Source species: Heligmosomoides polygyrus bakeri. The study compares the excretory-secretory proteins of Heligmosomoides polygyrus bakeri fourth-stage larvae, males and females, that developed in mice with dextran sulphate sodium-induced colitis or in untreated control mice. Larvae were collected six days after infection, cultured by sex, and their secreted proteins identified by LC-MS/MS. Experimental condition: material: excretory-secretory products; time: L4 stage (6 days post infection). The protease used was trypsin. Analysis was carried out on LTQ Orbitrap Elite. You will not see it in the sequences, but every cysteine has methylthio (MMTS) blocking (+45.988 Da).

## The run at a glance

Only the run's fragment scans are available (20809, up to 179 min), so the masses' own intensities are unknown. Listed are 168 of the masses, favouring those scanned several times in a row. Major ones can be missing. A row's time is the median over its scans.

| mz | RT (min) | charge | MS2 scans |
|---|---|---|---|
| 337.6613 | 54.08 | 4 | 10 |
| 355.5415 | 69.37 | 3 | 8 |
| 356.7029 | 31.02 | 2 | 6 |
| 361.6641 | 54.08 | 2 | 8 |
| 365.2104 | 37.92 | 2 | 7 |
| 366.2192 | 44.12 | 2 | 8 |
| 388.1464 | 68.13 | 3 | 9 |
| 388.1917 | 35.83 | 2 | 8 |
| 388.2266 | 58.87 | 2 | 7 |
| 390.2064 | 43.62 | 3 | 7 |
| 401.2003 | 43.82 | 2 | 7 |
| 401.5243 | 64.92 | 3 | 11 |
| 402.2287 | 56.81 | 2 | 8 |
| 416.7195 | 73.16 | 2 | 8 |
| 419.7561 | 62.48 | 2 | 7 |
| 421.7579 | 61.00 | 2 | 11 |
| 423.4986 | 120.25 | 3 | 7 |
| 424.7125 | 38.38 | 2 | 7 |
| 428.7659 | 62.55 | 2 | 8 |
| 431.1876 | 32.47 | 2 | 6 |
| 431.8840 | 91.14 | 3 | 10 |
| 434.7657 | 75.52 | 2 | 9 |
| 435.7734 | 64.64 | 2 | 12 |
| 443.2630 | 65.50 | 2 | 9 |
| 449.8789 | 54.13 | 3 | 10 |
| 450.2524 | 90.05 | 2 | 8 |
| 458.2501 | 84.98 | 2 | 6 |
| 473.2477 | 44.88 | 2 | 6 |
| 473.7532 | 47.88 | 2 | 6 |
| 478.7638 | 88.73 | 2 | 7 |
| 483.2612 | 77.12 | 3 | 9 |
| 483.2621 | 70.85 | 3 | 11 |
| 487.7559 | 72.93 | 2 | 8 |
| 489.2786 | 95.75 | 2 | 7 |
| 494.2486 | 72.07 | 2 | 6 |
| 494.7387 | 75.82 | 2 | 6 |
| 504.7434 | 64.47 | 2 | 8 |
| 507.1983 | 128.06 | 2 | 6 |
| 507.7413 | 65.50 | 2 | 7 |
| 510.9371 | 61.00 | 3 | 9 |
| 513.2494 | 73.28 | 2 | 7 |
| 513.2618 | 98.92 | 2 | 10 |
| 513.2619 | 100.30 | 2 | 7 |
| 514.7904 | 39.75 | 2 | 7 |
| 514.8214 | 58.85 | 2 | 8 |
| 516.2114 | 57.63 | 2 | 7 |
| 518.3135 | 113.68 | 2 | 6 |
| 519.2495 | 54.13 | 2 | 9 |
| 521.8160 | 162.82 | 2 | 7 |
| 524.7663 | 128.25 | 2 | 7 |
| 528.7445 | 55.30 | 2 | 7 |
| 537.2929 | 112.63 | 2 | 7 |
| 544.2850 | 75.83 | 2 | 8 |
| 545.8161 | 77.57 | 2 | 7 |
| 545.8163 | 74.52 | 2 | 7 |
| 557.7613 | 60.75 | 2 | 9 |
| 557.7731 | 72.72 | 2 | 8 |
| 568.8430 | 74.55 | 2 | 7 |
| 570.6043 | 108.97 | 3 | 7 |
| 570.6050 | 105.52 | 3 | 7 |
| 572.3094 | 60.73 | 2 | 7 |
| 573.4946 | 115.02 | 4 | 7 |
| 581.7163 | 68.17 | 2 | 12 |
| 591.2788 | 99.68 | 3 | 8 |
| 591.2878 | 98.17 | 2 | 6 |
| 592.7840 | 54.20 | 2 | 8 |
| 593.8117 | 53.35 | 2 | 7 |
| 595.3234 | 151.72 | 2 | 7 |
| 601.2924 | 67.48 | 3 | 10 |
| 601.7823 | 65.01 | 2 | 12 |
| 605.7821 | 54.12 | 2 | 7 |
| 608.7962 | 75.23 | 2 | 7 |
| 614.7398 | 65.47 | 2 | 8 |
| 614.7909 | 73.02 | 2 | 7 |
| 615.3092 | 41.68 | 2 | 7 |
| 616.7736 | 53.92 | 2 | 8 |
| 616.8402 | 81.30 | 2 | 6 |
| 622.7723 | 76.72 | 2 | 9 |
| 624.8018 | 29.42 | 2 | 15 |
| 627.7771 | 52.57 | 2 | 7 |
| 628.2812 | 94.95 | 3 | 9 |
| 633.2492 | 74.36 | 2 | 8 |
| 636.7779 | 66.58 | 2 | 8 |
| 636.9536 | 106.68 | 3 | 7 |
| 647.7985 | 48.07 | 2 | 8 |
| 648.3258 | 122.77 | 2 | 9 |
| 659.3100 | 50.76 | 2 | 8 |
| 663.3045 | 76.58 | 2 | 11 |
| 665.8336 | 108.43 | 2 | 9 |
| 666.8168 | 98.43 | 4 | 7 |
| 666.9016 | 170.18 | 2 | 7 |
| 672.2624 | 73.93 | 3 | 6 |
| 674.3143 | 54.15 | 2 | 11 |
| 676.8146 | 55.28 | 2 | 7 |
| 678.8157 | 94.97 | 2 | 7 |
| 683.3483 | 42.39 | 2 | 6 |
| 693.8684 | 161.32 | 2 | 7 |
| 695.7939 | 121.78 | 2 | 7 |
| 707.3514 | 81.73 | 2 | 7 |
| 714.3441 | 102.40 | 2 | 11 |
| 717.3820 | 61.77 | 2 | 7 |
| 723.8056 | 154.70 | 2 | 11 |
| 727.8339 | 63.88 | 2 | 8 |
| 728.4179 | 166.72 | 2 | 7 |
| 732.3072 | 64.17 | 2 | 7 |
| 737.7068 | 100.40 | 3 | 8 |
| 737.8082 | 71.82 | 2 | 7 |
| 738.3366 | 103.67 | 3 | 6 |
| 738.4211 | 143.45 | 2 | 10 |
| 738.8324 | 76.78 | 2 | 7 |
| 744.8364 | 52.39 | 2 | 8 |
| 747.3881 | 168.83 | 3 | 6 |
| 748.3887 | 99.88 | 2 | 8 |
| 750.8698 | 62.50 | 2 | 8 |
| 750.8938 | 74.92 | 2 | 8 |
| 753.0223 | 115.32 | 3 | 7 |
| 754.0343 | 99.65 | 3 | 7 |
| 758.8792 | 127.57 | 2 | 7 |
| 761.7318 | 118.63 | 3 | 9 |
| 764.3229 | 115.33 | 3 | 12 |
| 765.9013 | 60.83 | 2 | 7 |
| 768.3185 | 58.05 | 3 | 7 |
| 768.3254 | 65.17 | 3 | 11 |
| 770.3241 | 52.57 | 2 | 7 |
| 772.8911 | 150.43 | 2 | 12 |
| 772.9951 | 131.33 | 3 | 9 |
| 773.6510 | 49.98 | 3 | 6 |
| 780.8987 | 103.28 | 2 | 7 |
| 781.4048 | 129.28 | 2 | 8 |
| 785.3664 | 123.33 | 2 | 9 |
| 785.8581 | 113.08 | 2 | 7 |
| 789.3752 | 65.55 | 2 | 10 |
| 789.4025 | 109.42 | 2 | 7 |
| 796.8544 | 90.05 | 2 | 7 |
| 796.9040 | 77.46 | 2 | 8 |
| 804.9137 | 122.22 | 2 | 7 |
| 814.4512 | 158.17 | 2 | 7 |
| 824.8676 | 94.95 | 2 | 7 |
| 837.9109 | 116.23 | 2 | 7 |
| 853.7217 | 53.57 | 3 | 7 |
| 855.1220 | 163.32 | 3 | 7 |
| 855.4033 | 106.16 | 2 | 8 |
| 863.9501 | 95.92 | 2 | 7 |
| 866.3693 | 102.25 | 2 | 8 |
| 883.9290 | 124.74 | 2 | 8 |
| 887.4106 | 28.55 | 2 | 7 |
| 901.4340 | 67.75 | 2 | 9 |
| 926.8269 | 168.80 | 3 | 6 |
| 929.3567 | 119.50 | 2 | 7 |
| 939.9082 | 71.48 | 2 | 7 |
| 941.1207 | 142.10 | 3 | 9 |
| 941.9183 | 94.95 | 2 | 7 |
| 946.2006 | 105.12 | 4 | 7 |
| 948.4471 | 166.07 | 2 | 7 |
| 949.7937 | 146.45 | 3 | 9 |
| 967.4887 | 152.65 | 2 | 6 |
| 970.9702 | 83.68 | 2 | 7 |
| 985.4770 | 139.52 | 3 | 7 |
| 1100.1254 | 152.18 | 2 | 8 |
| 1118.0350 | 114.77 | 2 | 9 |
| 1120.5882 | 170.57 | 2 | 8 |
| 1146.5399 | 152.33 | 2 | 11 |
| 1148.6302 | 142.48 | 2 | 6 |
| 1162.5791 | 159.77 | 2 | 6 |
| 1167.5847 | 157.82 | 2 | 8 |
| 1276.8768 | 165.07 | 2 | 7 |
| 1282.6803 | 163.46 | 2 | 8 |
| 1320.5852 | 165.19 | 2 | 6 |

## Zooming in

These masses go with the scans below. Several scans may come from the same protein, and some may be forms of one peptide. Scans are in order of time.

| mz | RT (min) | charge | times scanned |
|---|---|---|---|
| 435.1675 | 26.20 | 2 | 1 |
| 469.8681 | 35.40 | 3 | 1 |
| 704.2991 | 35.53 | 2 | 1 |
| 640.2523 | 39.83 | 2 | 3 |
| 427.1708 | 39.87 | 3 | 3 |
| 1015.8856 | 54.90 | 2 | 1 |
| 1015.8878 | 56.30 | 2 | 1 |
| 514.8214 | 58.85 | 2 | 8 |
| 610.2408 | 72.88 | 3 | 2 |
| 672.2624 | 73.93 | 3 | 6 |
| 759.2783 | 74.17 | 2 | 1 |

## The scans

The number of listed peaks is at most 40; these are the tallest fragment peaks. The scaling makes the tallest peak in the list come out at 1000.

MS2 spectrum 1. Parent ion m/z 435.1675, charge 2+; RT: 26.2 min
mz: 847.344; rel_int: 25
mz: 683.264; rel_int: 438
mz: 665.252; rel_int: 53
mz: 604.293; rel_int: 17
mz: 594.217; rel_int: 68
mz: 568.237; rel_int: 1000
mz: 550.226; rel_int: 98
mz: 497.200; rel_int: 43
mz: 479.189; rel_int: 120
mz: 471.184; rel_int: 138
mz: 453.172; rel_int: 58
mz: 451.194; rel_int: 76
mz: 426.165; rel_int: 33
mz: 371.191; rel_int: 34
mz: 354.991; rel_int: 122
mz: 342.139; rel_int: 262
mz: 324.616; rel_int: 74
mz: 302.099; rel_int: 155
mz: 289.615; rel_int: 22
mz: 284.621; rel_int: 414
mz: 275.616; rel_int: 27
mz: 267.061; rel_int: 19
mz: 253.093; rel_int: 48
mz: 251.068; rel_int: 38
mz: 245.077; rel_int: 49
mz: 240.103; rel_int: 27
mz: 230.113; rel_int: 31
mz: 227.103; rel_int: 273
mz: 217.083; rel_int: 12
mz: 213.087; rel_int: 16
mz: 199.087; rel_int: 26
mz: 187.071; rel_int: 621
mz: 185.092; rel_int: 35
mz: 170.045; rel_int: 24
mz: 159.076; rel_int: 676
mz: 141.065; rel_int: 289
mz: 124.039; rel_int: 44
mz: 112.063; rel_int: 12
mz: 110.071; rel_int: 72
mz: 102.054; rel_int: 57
Peak annotations:
y3: 342.139
y4: 471.184
y5: 568.237
y5++: 284.621
y6: 683.264
b2: 187.071
b3: 302.099
y4-H2O: 453.172
y5-H2O: 550.226
y5-H2O++: 275.616
y6-H2O: 665.252
a2: 159.076
prec-H2O++: 426.165
int(DP-CO): 185.092
int(DP): 213.087
int(ED-CO): 217.083
int(PE): 227.103
int(ED): 245.077
int(DH): 253.093
int(PEDH): 479.189
imm. E: 102.054
imm. H: 110.071
Matches:
#1 GEDPEDHA: 98%

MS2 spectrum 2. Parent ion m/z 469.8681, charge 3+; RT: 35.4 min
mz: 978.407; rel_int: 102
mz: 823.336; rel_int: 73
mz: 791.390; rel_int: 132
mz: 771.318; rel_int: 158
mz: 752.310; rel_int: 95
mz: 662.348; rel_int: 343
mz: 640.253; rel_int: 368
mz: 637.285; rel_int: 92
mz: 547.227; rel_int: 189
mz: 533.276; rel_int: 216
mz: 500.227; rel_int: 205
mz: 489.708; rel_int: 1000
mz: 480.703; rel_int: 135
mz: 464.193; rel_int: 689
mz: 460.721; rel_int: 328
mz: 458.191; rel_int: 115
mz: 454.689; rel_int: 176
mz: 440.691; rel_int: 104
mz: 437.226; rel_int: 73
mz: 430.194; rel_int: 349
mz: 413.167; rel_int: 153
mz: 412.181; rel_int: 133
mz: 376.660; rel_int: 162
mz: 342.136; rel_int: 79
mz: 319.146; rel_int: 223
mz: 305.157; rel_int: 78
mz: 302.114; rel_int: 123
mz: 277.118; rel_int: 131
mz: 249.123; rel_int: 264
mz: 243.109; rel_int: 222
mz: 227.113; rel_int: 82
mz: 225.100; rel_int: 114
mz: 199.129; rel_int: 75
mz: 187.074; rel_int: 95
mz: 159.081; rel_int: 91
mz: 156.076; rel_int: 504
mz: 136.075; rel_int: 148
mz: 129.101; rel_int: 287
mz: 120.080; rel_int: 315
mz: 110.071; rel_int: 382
Peak annotations:
y1: 156.076
y2: 243.109
y4: 500.227
y5: 637.285
y5++: 319.146
y6: 752.310
y6++: 376.660
y8: 978.407
y8++: 489.708
y11++: 640.253
b4: 430.194
b7: 771.318
b8++: 454.689
y2-H2O: 225.100
y8-H2O++: 480.703
b4-H2O: 412.181
b4-NH3: 413.167
prec-NH3+++: 464.193
imm. H: 110.071
Matches:
#1 KGEDPEDHAWSH: 99%

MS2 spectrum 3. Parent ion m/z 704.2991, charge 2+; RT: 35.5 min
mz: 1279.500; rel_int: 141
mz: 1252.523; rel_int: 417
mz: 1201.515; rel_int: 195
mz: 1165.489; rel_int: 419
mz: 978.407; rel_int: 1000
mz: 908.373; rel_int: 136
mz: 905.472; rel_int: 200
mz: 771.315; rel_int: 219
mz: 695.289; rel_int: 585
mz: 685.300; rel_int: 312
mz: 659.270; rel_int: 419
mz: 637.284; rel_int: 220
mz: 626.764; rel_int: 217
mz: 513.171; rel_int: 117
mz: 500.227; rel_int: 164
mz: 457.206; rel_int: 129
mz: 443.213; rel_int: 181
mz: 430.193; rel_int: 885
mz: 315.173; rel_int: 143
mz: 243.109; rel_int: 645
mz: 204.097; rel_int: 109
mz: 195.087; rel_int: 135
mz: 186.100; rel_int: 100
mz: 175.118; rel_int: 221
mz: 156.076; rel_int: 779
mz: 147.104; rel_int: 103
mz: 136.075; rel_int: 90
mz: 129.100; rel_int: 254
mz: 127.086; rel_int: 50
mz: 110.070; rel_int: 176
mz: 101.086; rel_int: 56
The same neutral mass as scan 2, at another charge and at about the same time. Recurring here: scan 2's b4, b7, y1, y2, y4, y5 and y8.
Peak annotations:
y1: 156.076
y2: 243.109
y4: 500.227
y5: 637.284
y8: 978.407
y11: 1279.500
b4: 430.193
b7: 771.315
b8: 908.373
b10: 1165.489
b11: 1252.523
b11++: 626.764
prec-H2O++: 695.289
imm. H: 110.070
Matches:
#1 KGEDPEDHAWSH: 99%

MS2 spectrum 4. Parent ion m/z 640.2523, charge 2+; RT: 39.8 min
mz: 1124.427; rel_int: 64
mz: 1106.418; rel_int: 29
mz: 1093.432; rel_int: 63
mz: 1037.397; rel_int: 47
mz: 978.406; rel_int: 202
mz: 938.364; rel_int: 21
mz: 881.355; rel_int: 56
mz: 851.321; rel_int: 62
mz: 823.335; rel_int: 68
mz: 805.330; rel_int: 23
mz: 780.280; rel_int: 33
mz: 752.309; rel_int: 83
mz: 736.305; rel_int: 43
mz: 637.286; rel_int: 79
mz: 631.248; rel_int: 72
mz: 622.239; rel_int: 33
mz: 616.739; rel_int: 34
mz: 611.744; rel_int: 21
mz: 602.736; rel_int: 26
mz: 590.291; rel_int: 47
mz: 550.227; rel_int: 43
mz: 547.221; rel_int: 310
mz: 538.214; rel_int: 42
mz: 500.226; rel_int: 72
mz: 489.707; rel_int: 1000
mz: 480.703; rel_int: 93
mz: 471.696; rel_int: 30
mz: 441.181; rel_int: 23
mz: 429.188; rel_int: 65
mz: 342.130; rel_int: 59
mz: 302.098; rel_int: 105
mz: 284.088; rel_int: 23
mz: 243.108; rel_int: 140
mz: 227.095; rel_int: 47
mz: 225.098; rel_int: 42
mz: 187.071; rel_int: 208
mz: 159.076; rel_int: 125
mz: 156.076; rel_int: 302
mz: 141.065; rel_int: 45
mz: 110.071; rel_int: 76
Relative to scan 2, this peptide measures about 128.09 Da lighter. The peaks in common include scan 2's y1, y2, y4, y5, y6, y8 and y8++. Shifted by that mass: that scan's b4 to 302.098 (b3 here).
Peak annotations:
y1: 156.076
y2: 243.108
y3: 429.188
y4: 500.226
y5: 637.286
y6: 752.309
y7: 881.355
y7++: 441.181
y8: 978.406
y8++: 489.707
y9: 1093.432
y9++: 547.221
y10++: 611.744
b2: 187.071
b3: 302.098
b7: 780.280
b8: 851.321
b9: 1037.397
b10: 1124.427
y2-H2O: 225.098
y8-H2O++: 480.703
y9-H2O++: 538.214
y10-H2O++: 602.736
b3-H2O: 284.088
b10-H2O: 1106.418
a2: 159.076
prec-H2O++: 631.248
int(EDP): 342.130
int(PEDHA): 550.227
int(PEDHAW): 736.305
imm. H: 110.071
Matches:
#1 GEDPEDHAWSH: 99%

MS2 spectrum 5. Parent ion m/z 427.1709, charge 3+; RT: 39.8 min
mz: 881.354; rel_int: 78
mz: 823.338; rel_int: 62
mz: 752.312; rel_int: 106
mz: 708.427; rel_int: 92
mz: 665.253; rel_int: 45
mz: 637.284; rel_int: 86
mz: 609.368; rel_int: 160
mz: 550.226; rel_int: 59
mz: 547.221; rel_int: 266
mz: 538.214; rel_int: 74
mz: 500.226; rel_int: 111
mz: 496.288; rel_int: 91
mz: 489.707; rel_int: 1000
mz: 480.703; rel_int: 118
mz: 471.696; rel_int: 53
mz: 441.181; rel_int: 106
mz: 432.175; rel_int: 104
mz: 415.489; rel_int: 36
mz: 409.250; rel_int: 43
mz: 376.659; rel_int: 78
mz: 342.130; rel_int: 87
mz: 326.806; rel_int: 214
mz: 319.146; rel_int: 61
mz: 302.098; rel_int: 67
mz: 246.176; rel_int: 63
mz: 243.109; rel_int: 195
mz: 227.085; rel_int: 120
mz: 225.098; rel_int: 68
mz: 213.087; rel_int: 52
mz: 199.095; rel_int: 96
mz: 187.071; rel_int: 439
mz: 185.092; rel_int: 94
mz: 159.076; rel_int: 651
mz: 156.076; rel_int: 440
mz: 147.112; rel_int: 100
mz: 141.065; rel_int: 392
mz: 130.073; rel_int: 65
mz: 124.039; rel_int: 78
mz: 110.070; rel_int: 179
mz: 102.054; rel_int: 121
The same neutral mass as scan 4, in a different charge state and at about the same time. Shared peaks include scan 4's y2, y4, y5, y6, y7, y7++, y8++ and y9++.
Peak annotations:
y1: 156.076
y2: 243.109
y4: 500.226
y5: 637.284
y5++: 319.146
y6: 752.312
y6++: 376.659
y7: 881.354
y7++: 441.181
y8++: 489.707
y8+++: 326.806
y9++: 547.221
b2: 187.071
b3: 302.098
y2-H2O: 225.098
y7-H2O++: 432.175
y8-H2O++: 480.703
y9-H2O++: 538.214
a2: 159.076
int(DP-CO): 185.092
int(DP): 213.087
int(EDP): 342.130
int(PEDHA): 550.226
imm. E: 102.054
imm. H: 110.070
Matches:
#1 GEDPEDHAWSH: 99%

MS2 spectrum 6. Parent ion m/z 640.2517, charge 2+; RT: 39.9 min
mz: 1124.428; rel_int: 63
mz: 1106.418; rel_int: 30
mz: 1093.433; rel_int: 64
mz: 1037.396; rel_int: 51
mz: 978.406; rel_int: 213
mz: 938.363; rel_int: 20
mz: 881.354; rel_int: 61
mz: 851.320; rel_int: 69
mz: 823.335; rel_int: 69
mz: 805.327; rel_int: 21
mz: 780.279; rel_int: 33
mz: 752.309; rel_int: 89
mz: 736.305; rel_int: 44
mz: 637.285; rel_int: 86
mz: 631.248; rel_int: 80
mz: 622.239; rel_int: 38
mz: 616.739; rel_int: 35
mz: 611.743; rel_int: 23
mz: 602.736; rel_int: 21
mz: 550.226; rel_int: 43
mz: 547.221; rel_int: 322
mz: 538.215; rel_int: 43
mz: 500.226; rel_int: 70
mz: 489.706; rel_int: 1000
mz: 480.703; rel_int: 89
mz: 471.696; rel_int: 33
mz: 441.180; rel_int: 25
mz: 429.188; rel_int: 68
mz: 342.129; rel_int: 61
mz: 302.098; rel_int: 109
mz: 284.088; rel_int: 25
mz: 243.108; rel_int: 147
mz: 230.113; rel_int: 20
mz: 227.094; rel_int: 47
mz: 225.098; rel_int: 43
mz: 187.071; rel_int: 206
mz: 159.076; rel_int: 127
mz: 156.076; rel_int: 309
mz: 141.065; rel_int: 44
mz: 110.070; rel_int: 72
Same precursor as scan 4 and at about the same time. Recurring here: scan 4's y6, y7, y7++, y8, y8++, y9, y9++ and y10++.
Peak annotations:
y1: 156.076
y2: 243.108
y3: 429.188
y4: 500.226
y5: 637.285
y6: 752.309
y7: 881.354
y7++: 441.180
y8: 978.406
y8++: 489.706
y9: 1093.433
y9++: 547.221
y10++: 611.743
b2: 187.071
b3: 302.098
b7: 780.279
b8: 851.320
b9: 1037.396
b10: 1124.428
y2-H2O: 225.098
y8-H2O++: 480.703
y9-H2O++: 538.215
y10-H2O++: 602.736
b3-H2O: 284.088
b10-H2O: 1106.418
a2: 159.076
prec-H2O++: 631.248
int(EDP): 342.129
int(PEDHA): 550.226
int(PEDHAW): 736.305
imm. H: 110.070
Matches:
#1 GEDPEDHAWSH: 99%

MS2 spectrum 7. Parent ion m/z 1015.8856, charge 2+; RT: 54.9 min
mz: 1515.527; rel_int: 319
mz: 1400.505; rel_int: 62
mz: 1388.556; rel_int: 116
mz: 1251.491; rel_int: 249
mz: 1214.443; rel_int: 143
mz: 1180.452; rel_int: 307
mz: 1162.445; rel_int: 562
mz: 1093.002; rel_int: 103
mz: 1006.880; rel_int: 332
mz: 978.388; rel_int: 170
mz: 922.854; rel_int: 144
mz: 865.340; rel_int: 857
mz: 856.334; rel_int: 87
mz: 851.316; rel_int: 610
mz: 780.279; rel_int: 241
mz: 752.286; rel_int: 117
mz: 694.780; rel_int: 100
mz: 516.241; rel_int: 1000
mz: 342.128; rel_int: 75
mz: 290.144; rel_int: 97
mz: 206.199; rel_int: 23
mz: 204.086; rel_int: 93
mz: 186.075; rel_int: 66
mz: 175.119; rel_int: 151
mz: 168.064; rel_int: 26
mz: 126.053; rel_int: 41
Peak annotations:
y1: 175.119
y2: 290.144
y4: 516.241
y8: 978.388
y9: 1180.452
y10: 1251.491
y11: 1388.556
y11++: 694.780
y12++: 752.286
y14++: 865.340
y15++: 922.854
b7: 780.279
b8: 851.316
b12: 1400.505
b13: 1515.527
y9-H2O: 1162.445
y14-H2O++: 856.334
prec-H2O++: 1006.880
int(EDP): 342.128
Matches:
#1 GEDPEDHAW[+15.9949]SMEDPEDR: 65%
#2 GEDPEDHAWSM[+15.9949]EDPEDR: 5%
The peaks do not settle the modification site.

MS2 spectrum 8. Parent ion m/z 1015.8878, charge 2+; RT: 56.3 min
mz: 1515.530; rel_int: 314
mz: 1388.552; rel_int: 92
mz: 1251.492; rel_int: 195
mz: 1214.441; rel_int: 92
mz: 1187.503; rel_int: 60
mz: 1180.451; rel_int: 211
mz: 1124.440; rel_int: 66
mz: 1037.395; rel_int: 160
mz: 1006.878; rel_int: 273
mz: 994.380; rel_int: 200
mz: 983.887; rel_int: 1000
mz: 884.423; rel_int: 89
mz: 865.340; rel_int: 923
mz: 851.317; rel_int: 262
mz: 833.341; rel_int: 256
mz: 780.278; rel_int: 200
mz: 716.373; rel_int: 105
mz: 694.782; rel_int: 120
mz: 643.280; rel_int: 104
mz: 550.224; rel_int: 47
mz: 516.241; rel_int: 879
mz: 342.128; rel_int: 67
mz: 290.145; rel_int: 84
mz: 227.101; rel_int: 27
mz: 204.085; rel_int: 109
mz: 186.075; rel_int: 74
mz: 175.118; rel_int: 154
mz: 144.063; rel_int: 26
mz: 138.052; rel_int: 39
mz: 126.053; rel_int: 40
Peak annotations:
y1: 175.118
y2: 290.145
y4: 516.241
y8: 994.380
y9: 1180.451
y10: 1251.492
y11: 1388.552
y11++: 694.782
y14++: 865.340
b7: 780.278
b8: 851.317
b9: 1037.395
b13: 1515.530
y14-CH4SO++: 833.341
prec-CH4SO++: 983.887
prec-H2O++: 1006.878
int(PE): 227.101
int(EDP): 342.128
int(PEDHA): 550.224
Matches:
#1 GEDPEDHAWSM[+15.9949]EDPEDR: 99%

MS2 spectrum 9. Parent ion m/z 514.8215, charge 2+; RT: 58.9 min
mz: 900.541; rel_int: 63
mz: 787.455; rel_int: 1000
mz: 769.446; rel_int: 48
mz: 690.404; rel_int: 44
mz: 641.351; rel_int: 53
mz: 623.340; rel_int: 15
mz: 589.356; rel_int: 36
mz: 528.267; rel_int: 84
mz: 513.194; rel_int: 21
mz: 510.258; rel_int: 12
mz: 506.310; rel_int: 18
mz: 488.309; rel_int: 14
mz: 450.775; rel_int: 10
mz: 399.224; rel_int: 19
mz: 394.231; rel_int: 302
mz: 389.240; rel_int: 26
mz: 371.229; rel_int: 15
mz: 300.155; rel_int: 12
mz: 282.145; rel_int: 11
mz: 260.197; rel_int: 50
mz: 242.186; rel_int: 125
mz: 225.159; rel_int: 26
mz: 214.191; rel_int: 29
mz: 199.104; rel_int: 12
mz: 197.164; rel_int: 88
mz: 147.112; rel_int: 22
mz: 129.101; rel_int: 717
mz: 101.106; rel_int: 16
Peak annotations:
y1: 147.112
y2: 260.197
y3: 389.240
y7: 787.455
y7++: 394.231
b2: 242.186
b7: 769.446
y1-H2O: 129.101
y3-H2O: 371.229
b2-NH3: 225.159
a2: 214.191
prec-NH3++: 506.310
int(IVGE): 399.224
imm. K: 101.106
Matches:
#1 LKIVGEELK: 75%

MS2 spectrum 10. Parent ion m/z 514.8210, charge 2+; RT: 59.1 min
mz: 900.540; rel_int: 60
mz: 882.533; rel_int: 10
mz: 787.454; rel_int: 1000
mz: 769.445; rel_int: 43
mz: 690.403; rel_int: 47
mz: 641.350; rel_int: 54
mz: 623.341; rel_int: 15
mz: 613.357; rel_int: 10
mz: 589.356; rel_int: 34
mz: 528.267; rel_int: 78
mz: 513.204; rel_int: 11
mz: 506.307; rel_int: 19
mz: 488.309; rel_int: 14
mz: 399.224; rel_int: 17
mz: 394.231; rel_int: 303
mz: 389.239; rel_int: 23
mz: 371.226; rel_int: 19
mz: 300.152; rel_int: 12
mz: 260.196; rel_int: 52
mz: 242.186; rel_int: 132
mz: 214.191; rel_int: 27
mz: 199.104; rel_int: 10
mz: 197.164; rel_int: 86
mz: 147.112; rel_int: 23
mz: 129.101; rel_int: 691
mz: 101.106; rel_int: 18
Peak annotations:
y1: 147.112
y2: 260.196
y3: 389.239
y7: 787.454
y7++: 394.231
b2: 242.186
b7: 769.445
b8: 882.533
y1-H2O: 129.101
y3-H2O: 371.226
a2: 214.191
prec-NH3++: 506.307
int(IVGE): 399.224
imm. K: 101.106
Matches:
#1 LKIVGEELK: 75%

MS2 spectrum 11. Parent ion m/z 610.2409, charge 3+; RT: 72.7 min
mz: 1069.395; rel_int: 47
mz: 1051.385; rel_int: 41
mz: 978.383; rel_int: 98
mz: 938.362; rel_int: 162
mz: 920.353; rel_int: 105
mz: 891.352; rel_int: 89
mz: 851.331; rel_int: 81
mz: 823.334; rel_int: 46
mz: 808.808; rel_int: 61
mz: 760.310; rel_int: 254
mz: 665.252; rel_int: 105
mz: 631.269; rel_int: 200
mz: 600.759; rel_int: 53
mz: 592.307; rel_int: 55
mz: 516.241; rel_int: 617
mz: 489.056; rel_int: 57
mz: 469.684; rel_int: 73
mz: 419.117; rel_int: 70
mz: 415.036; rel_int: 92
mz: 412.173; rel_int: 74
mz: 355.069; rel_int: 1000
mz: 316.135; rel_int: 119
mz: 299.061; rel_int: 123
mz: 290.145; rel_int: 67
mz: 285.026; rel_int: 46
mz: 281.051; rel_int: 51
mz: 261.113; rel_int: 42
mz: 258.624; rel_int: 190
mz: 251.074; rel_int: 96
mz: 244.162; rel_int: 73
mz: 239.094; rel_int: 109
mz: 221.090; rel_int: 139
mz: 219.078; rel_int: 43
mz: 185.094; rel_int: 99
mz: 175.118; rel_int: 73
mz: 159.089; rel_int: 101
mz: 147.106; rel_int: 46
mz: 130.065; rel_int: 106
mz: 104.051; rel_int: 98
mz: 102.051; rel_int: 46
Compared with scan 8, the neutral mass is about 202.06 Da lighter. Recurring here: that scan's y1, y2 and y4. Moved by the same mass: that scan's y9 to 978.383 (y8 here).
Peak annotations:
y1: 175.118
y2: 290.145
y4: 516.241
y4++: 258.624
y5: 631.269
y5++: 316.135
y6: 760.310
y7: 891.352
y8: 978.383
b6: 665.252
b7: 851.331
b8: 938.362
b8++: 469.684
b9: 1069.395
b8-H2O: 920.353
b9-H2O: 1051.385
a2: 185.094
a7: 823.334
int(SM): 219.078
imm. M: 104.051
imm. W: 159.089
Matches:
#1 DPEDHAWSMEDPEDR: 99%

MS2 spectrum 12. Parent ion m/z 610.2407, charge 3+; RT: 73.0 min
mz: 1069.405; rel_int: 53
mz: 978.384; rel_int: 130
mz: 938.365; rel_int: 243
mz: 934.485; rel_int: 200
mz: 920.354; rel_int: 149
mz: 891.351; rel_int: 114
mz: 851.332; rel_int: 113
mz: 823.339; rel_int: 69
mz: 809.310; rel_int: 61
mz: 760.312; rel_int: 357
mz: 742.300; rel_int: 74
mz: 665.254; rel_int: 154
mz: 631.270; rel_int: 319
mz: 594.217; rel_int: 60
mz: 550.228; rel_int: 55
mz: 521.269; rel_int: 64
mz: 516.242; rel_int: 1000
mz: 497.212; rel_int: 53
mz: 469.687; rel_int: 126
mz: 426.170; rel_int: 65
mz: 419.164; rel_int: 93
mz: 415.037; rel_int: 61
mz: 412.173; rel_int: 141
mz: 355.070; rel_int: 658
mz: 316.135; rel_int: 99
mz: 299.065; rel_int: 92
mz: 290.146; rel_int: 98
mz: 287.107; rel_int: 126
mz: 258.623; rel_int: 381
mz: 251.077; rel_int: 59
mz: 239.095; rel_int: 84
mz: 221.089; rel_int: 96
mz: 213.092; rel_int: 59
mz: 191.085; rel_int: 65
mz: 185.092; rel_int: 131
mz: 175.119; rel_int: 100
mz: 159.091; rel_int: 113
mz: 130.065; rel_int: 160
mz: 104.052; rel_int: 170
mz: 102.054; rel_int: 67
Same precursor as scan 11 and at about the same time. Recurring here: scan 11's y2, y4, y4++, y5, y5++, y6, y7 and y8.
Peak annotations:
y1: 175.119
y2: 290.146
y4: 516.242
y4++: 258.623
y5: 631.270
y5++: 316.135
y6: 760.312
y7: 891.351
y8: 978.384
b5: 594.217
b6: 665.254
b7: 851.332
b7++: 426.170
b8: 938.365
b8++: 469.687
b9: 1069.405
y6-H2O: 742.300
b8-H2O: 920.354
a2: 185.092
a7: 823.339
int(PEDHA): 550.228
imm. E: 102.054
imm. M: 104.052
imm. W: 159.091
Matches:
#1 DPEDHAWSMEDPEDR: 99%

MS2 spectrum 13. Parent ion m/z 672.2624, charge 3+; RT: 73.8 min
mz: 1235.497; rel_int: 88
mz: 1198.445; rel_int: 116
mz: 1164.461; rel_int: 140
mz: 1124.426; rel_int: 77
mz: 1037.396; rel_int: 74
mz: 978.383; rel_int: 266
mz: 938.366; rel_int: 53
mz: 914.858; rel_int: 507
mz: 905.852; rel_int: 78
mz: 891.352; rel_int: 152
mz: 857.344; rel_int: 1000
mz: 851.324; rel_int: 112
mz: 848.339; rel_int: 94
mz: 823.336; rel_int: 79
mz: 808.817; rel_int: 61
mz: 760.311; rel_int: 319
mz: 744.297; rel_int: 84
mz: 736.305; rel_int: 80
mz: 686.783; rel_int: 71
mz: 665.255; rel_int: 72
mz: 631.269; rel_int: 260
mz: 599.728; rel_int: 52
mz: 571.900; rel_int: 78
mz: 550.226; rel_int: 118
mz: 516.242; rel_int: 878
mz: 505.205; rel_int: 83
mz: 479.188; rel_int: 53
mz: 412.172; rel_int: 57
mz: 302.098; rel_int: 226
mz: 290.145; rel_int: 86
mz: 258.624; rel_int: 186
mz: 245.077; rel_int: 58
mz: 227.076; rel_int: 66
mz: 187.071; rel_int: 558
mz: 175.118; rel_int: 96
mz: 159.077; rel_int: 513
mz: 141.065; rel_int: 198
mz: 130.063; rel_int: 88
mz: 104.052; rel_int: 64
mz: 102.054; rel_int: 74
Compared with scan 8, the neutral mass is about 16.00 Da lighter. The peaks in common include that scan's b8, b9, y1, y2 and y4. Moved by the same mass, divided by the ion's charge: that scan's y8 to 978.383, y9 to 1164.461, y10 to 1235.497, y11++ to 686.783, y14++ to 857.344.
Peak annotations:
y1: 175.118
y2: 290.145
y4: 516.242
y4++: 258.624
y5: 631.269
y6: 760.311
y7: 891.352
y8: 978.383
y9: 1164.461
y10: 1235.497
y11++: 686.783
y12++: 744.297
y13++: 808.817
y14++: 857.344
y14+++: 571.900
y15++: 914.858
b2: 187.071
b3: 302.098
b8: 851.324
b9: 1037.396
b10: 1124.426
y14-H2O++: 848.339
y15-H2O++: 905.852
a2: 159.077
int(ED): 245.077
int(PEDH): 479.188
int(PEDHA): 550.226
int(PEDHAW): 736.305
imm. E: 102.054
imm. M: 104.052
Matches:
#1 GEDPEDHAWSMEDPEDR: 99%

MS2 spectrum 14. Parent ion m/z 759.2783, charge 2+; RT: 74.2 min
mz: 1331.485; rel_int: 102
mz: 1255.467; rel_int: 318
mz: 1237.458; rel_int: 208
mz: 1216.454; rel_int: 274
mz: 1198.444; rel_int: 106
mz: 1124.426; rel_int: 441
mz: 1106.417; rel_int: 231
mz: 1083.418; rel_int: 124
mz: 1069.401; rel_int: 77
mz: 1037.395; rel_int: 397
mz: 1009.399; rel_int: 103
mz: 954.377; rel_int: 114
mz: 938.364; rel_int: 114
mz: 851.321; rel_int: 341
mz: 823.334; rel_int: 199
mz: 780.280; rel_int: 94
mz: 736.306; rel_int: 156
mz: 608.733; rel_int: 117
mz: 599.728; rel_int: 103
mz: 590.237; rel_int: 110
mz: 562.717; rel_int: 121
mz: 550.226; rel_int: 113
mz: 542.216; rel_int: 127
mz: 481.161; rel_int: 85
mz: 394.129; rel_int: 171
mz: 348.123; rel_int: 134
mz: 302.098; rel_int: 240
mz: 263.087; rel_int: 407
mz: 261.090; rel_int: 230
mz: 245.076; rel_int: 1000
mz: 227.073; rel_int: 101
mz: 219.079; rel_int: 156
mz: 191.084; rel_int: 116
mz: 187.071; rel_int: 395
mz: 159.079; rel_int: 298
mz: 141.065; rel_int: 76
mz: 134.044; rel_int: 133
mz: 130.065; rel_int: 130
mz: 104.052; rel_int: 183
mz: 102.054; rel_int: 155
Compared with scan 13, the neutral mass is about 497.22 Da lighter. Recurring here: scan 13's b2, b3, b8, b9 and b10. Moved by the same mass, divided by the ion's charge: that scan's y5 to 134.044 (y1 here), y6 to 263.087 (y2 here), y7 to 394.129 (y3 here), y8 to 481.161 (y4 here), y14++ to 608.733 (y10++ here).
Peak annotations:
y1: 134.044
y2: 263.087
y3: 394.129
y4: 481.161
y10: 1216.454
y10++: 608.733
y11: 1331.485
b2: 187.071
b3: 302.098
b7: 780.280
b8: 851.321
b9: 1037.395
b10: 1124.426
b10++: 562.717
b11: 1255.467
y2-H2O: 245.076
y10-H2O: 1198.444
y10-H2O++: 599.728
b10-H2O: 1106.417
b11-H2O: 1237.458
a2: 159.079
a9: 1009.399
int(SM-CO): 191.084
int(SM): 219.079
int(ME): 261.090
int(SME): 348.123
int(PEDHA): 550.226
int(PEDHAW): 736.306
imm. E: 102.054
imm. M: 104.052
Matches:
#1 GEDPEDHAWSMED: 99%

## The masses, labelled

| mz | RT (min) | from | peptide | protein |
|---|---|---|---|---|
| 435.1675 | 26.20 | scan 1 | GEDPEDHA | Secreted protein (A0A183FRZ5) |
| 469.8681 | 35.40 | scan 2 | KGEDPEDHAWSH | Secreted protein (A0A183FRZ5) |
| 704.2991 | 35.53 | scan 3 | KGEDPEDHAWSH | Secreted protein (A0A183FRZ5) |
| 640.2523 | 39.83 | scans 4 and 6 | GEDPEDHAWSH | Secreted protein (A0A183FRZ5) |
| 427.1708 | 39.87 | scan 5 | GEDPEDHAWSH | Secreted protein (A0A183FRZ5) |
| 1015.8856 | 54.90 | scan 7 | GEDPEDHAW[+15.9949]SMEDPEDR (uncertain) | Secreted protein (A0A183FRZ5), if the peptide is right |
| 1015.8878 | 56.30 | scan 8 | GEDPEDHAWSM[+15.9949]EDPEDR | Secreted protein (A0A183FRZ5) |
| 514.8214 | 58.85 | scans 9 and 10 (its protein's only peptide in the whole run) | LKIVGEELK (uncertain) | Ubiq_cyt_C_chap domain-containing protein (A0A183FS29), if the peptide is right (rests on one peptide) |
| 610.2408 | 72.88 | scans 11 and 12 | DPEDHAWSMEDPEDR | Secreted protein (A0A183FRZ5) |
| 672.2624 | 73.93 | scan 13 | GEDPEDHAWSMEDPEDR | Secreted protein (A0A183FRZ5) |
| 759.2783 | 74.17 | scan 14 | GEDPEDHAWSMED | Secreted protein (A0A183FRZ5) |

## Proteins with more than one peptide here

- Scans 1, 2, 3, 4, 5, 6, 8, 11, 12, 13 and 14: 6 peptides of Secreted protein (HPBE_LOCUS10656, A0A183FRZ5). These scans cover residues 67-83 and 87-98 of its 98 residues. Scan 7 may belong here too.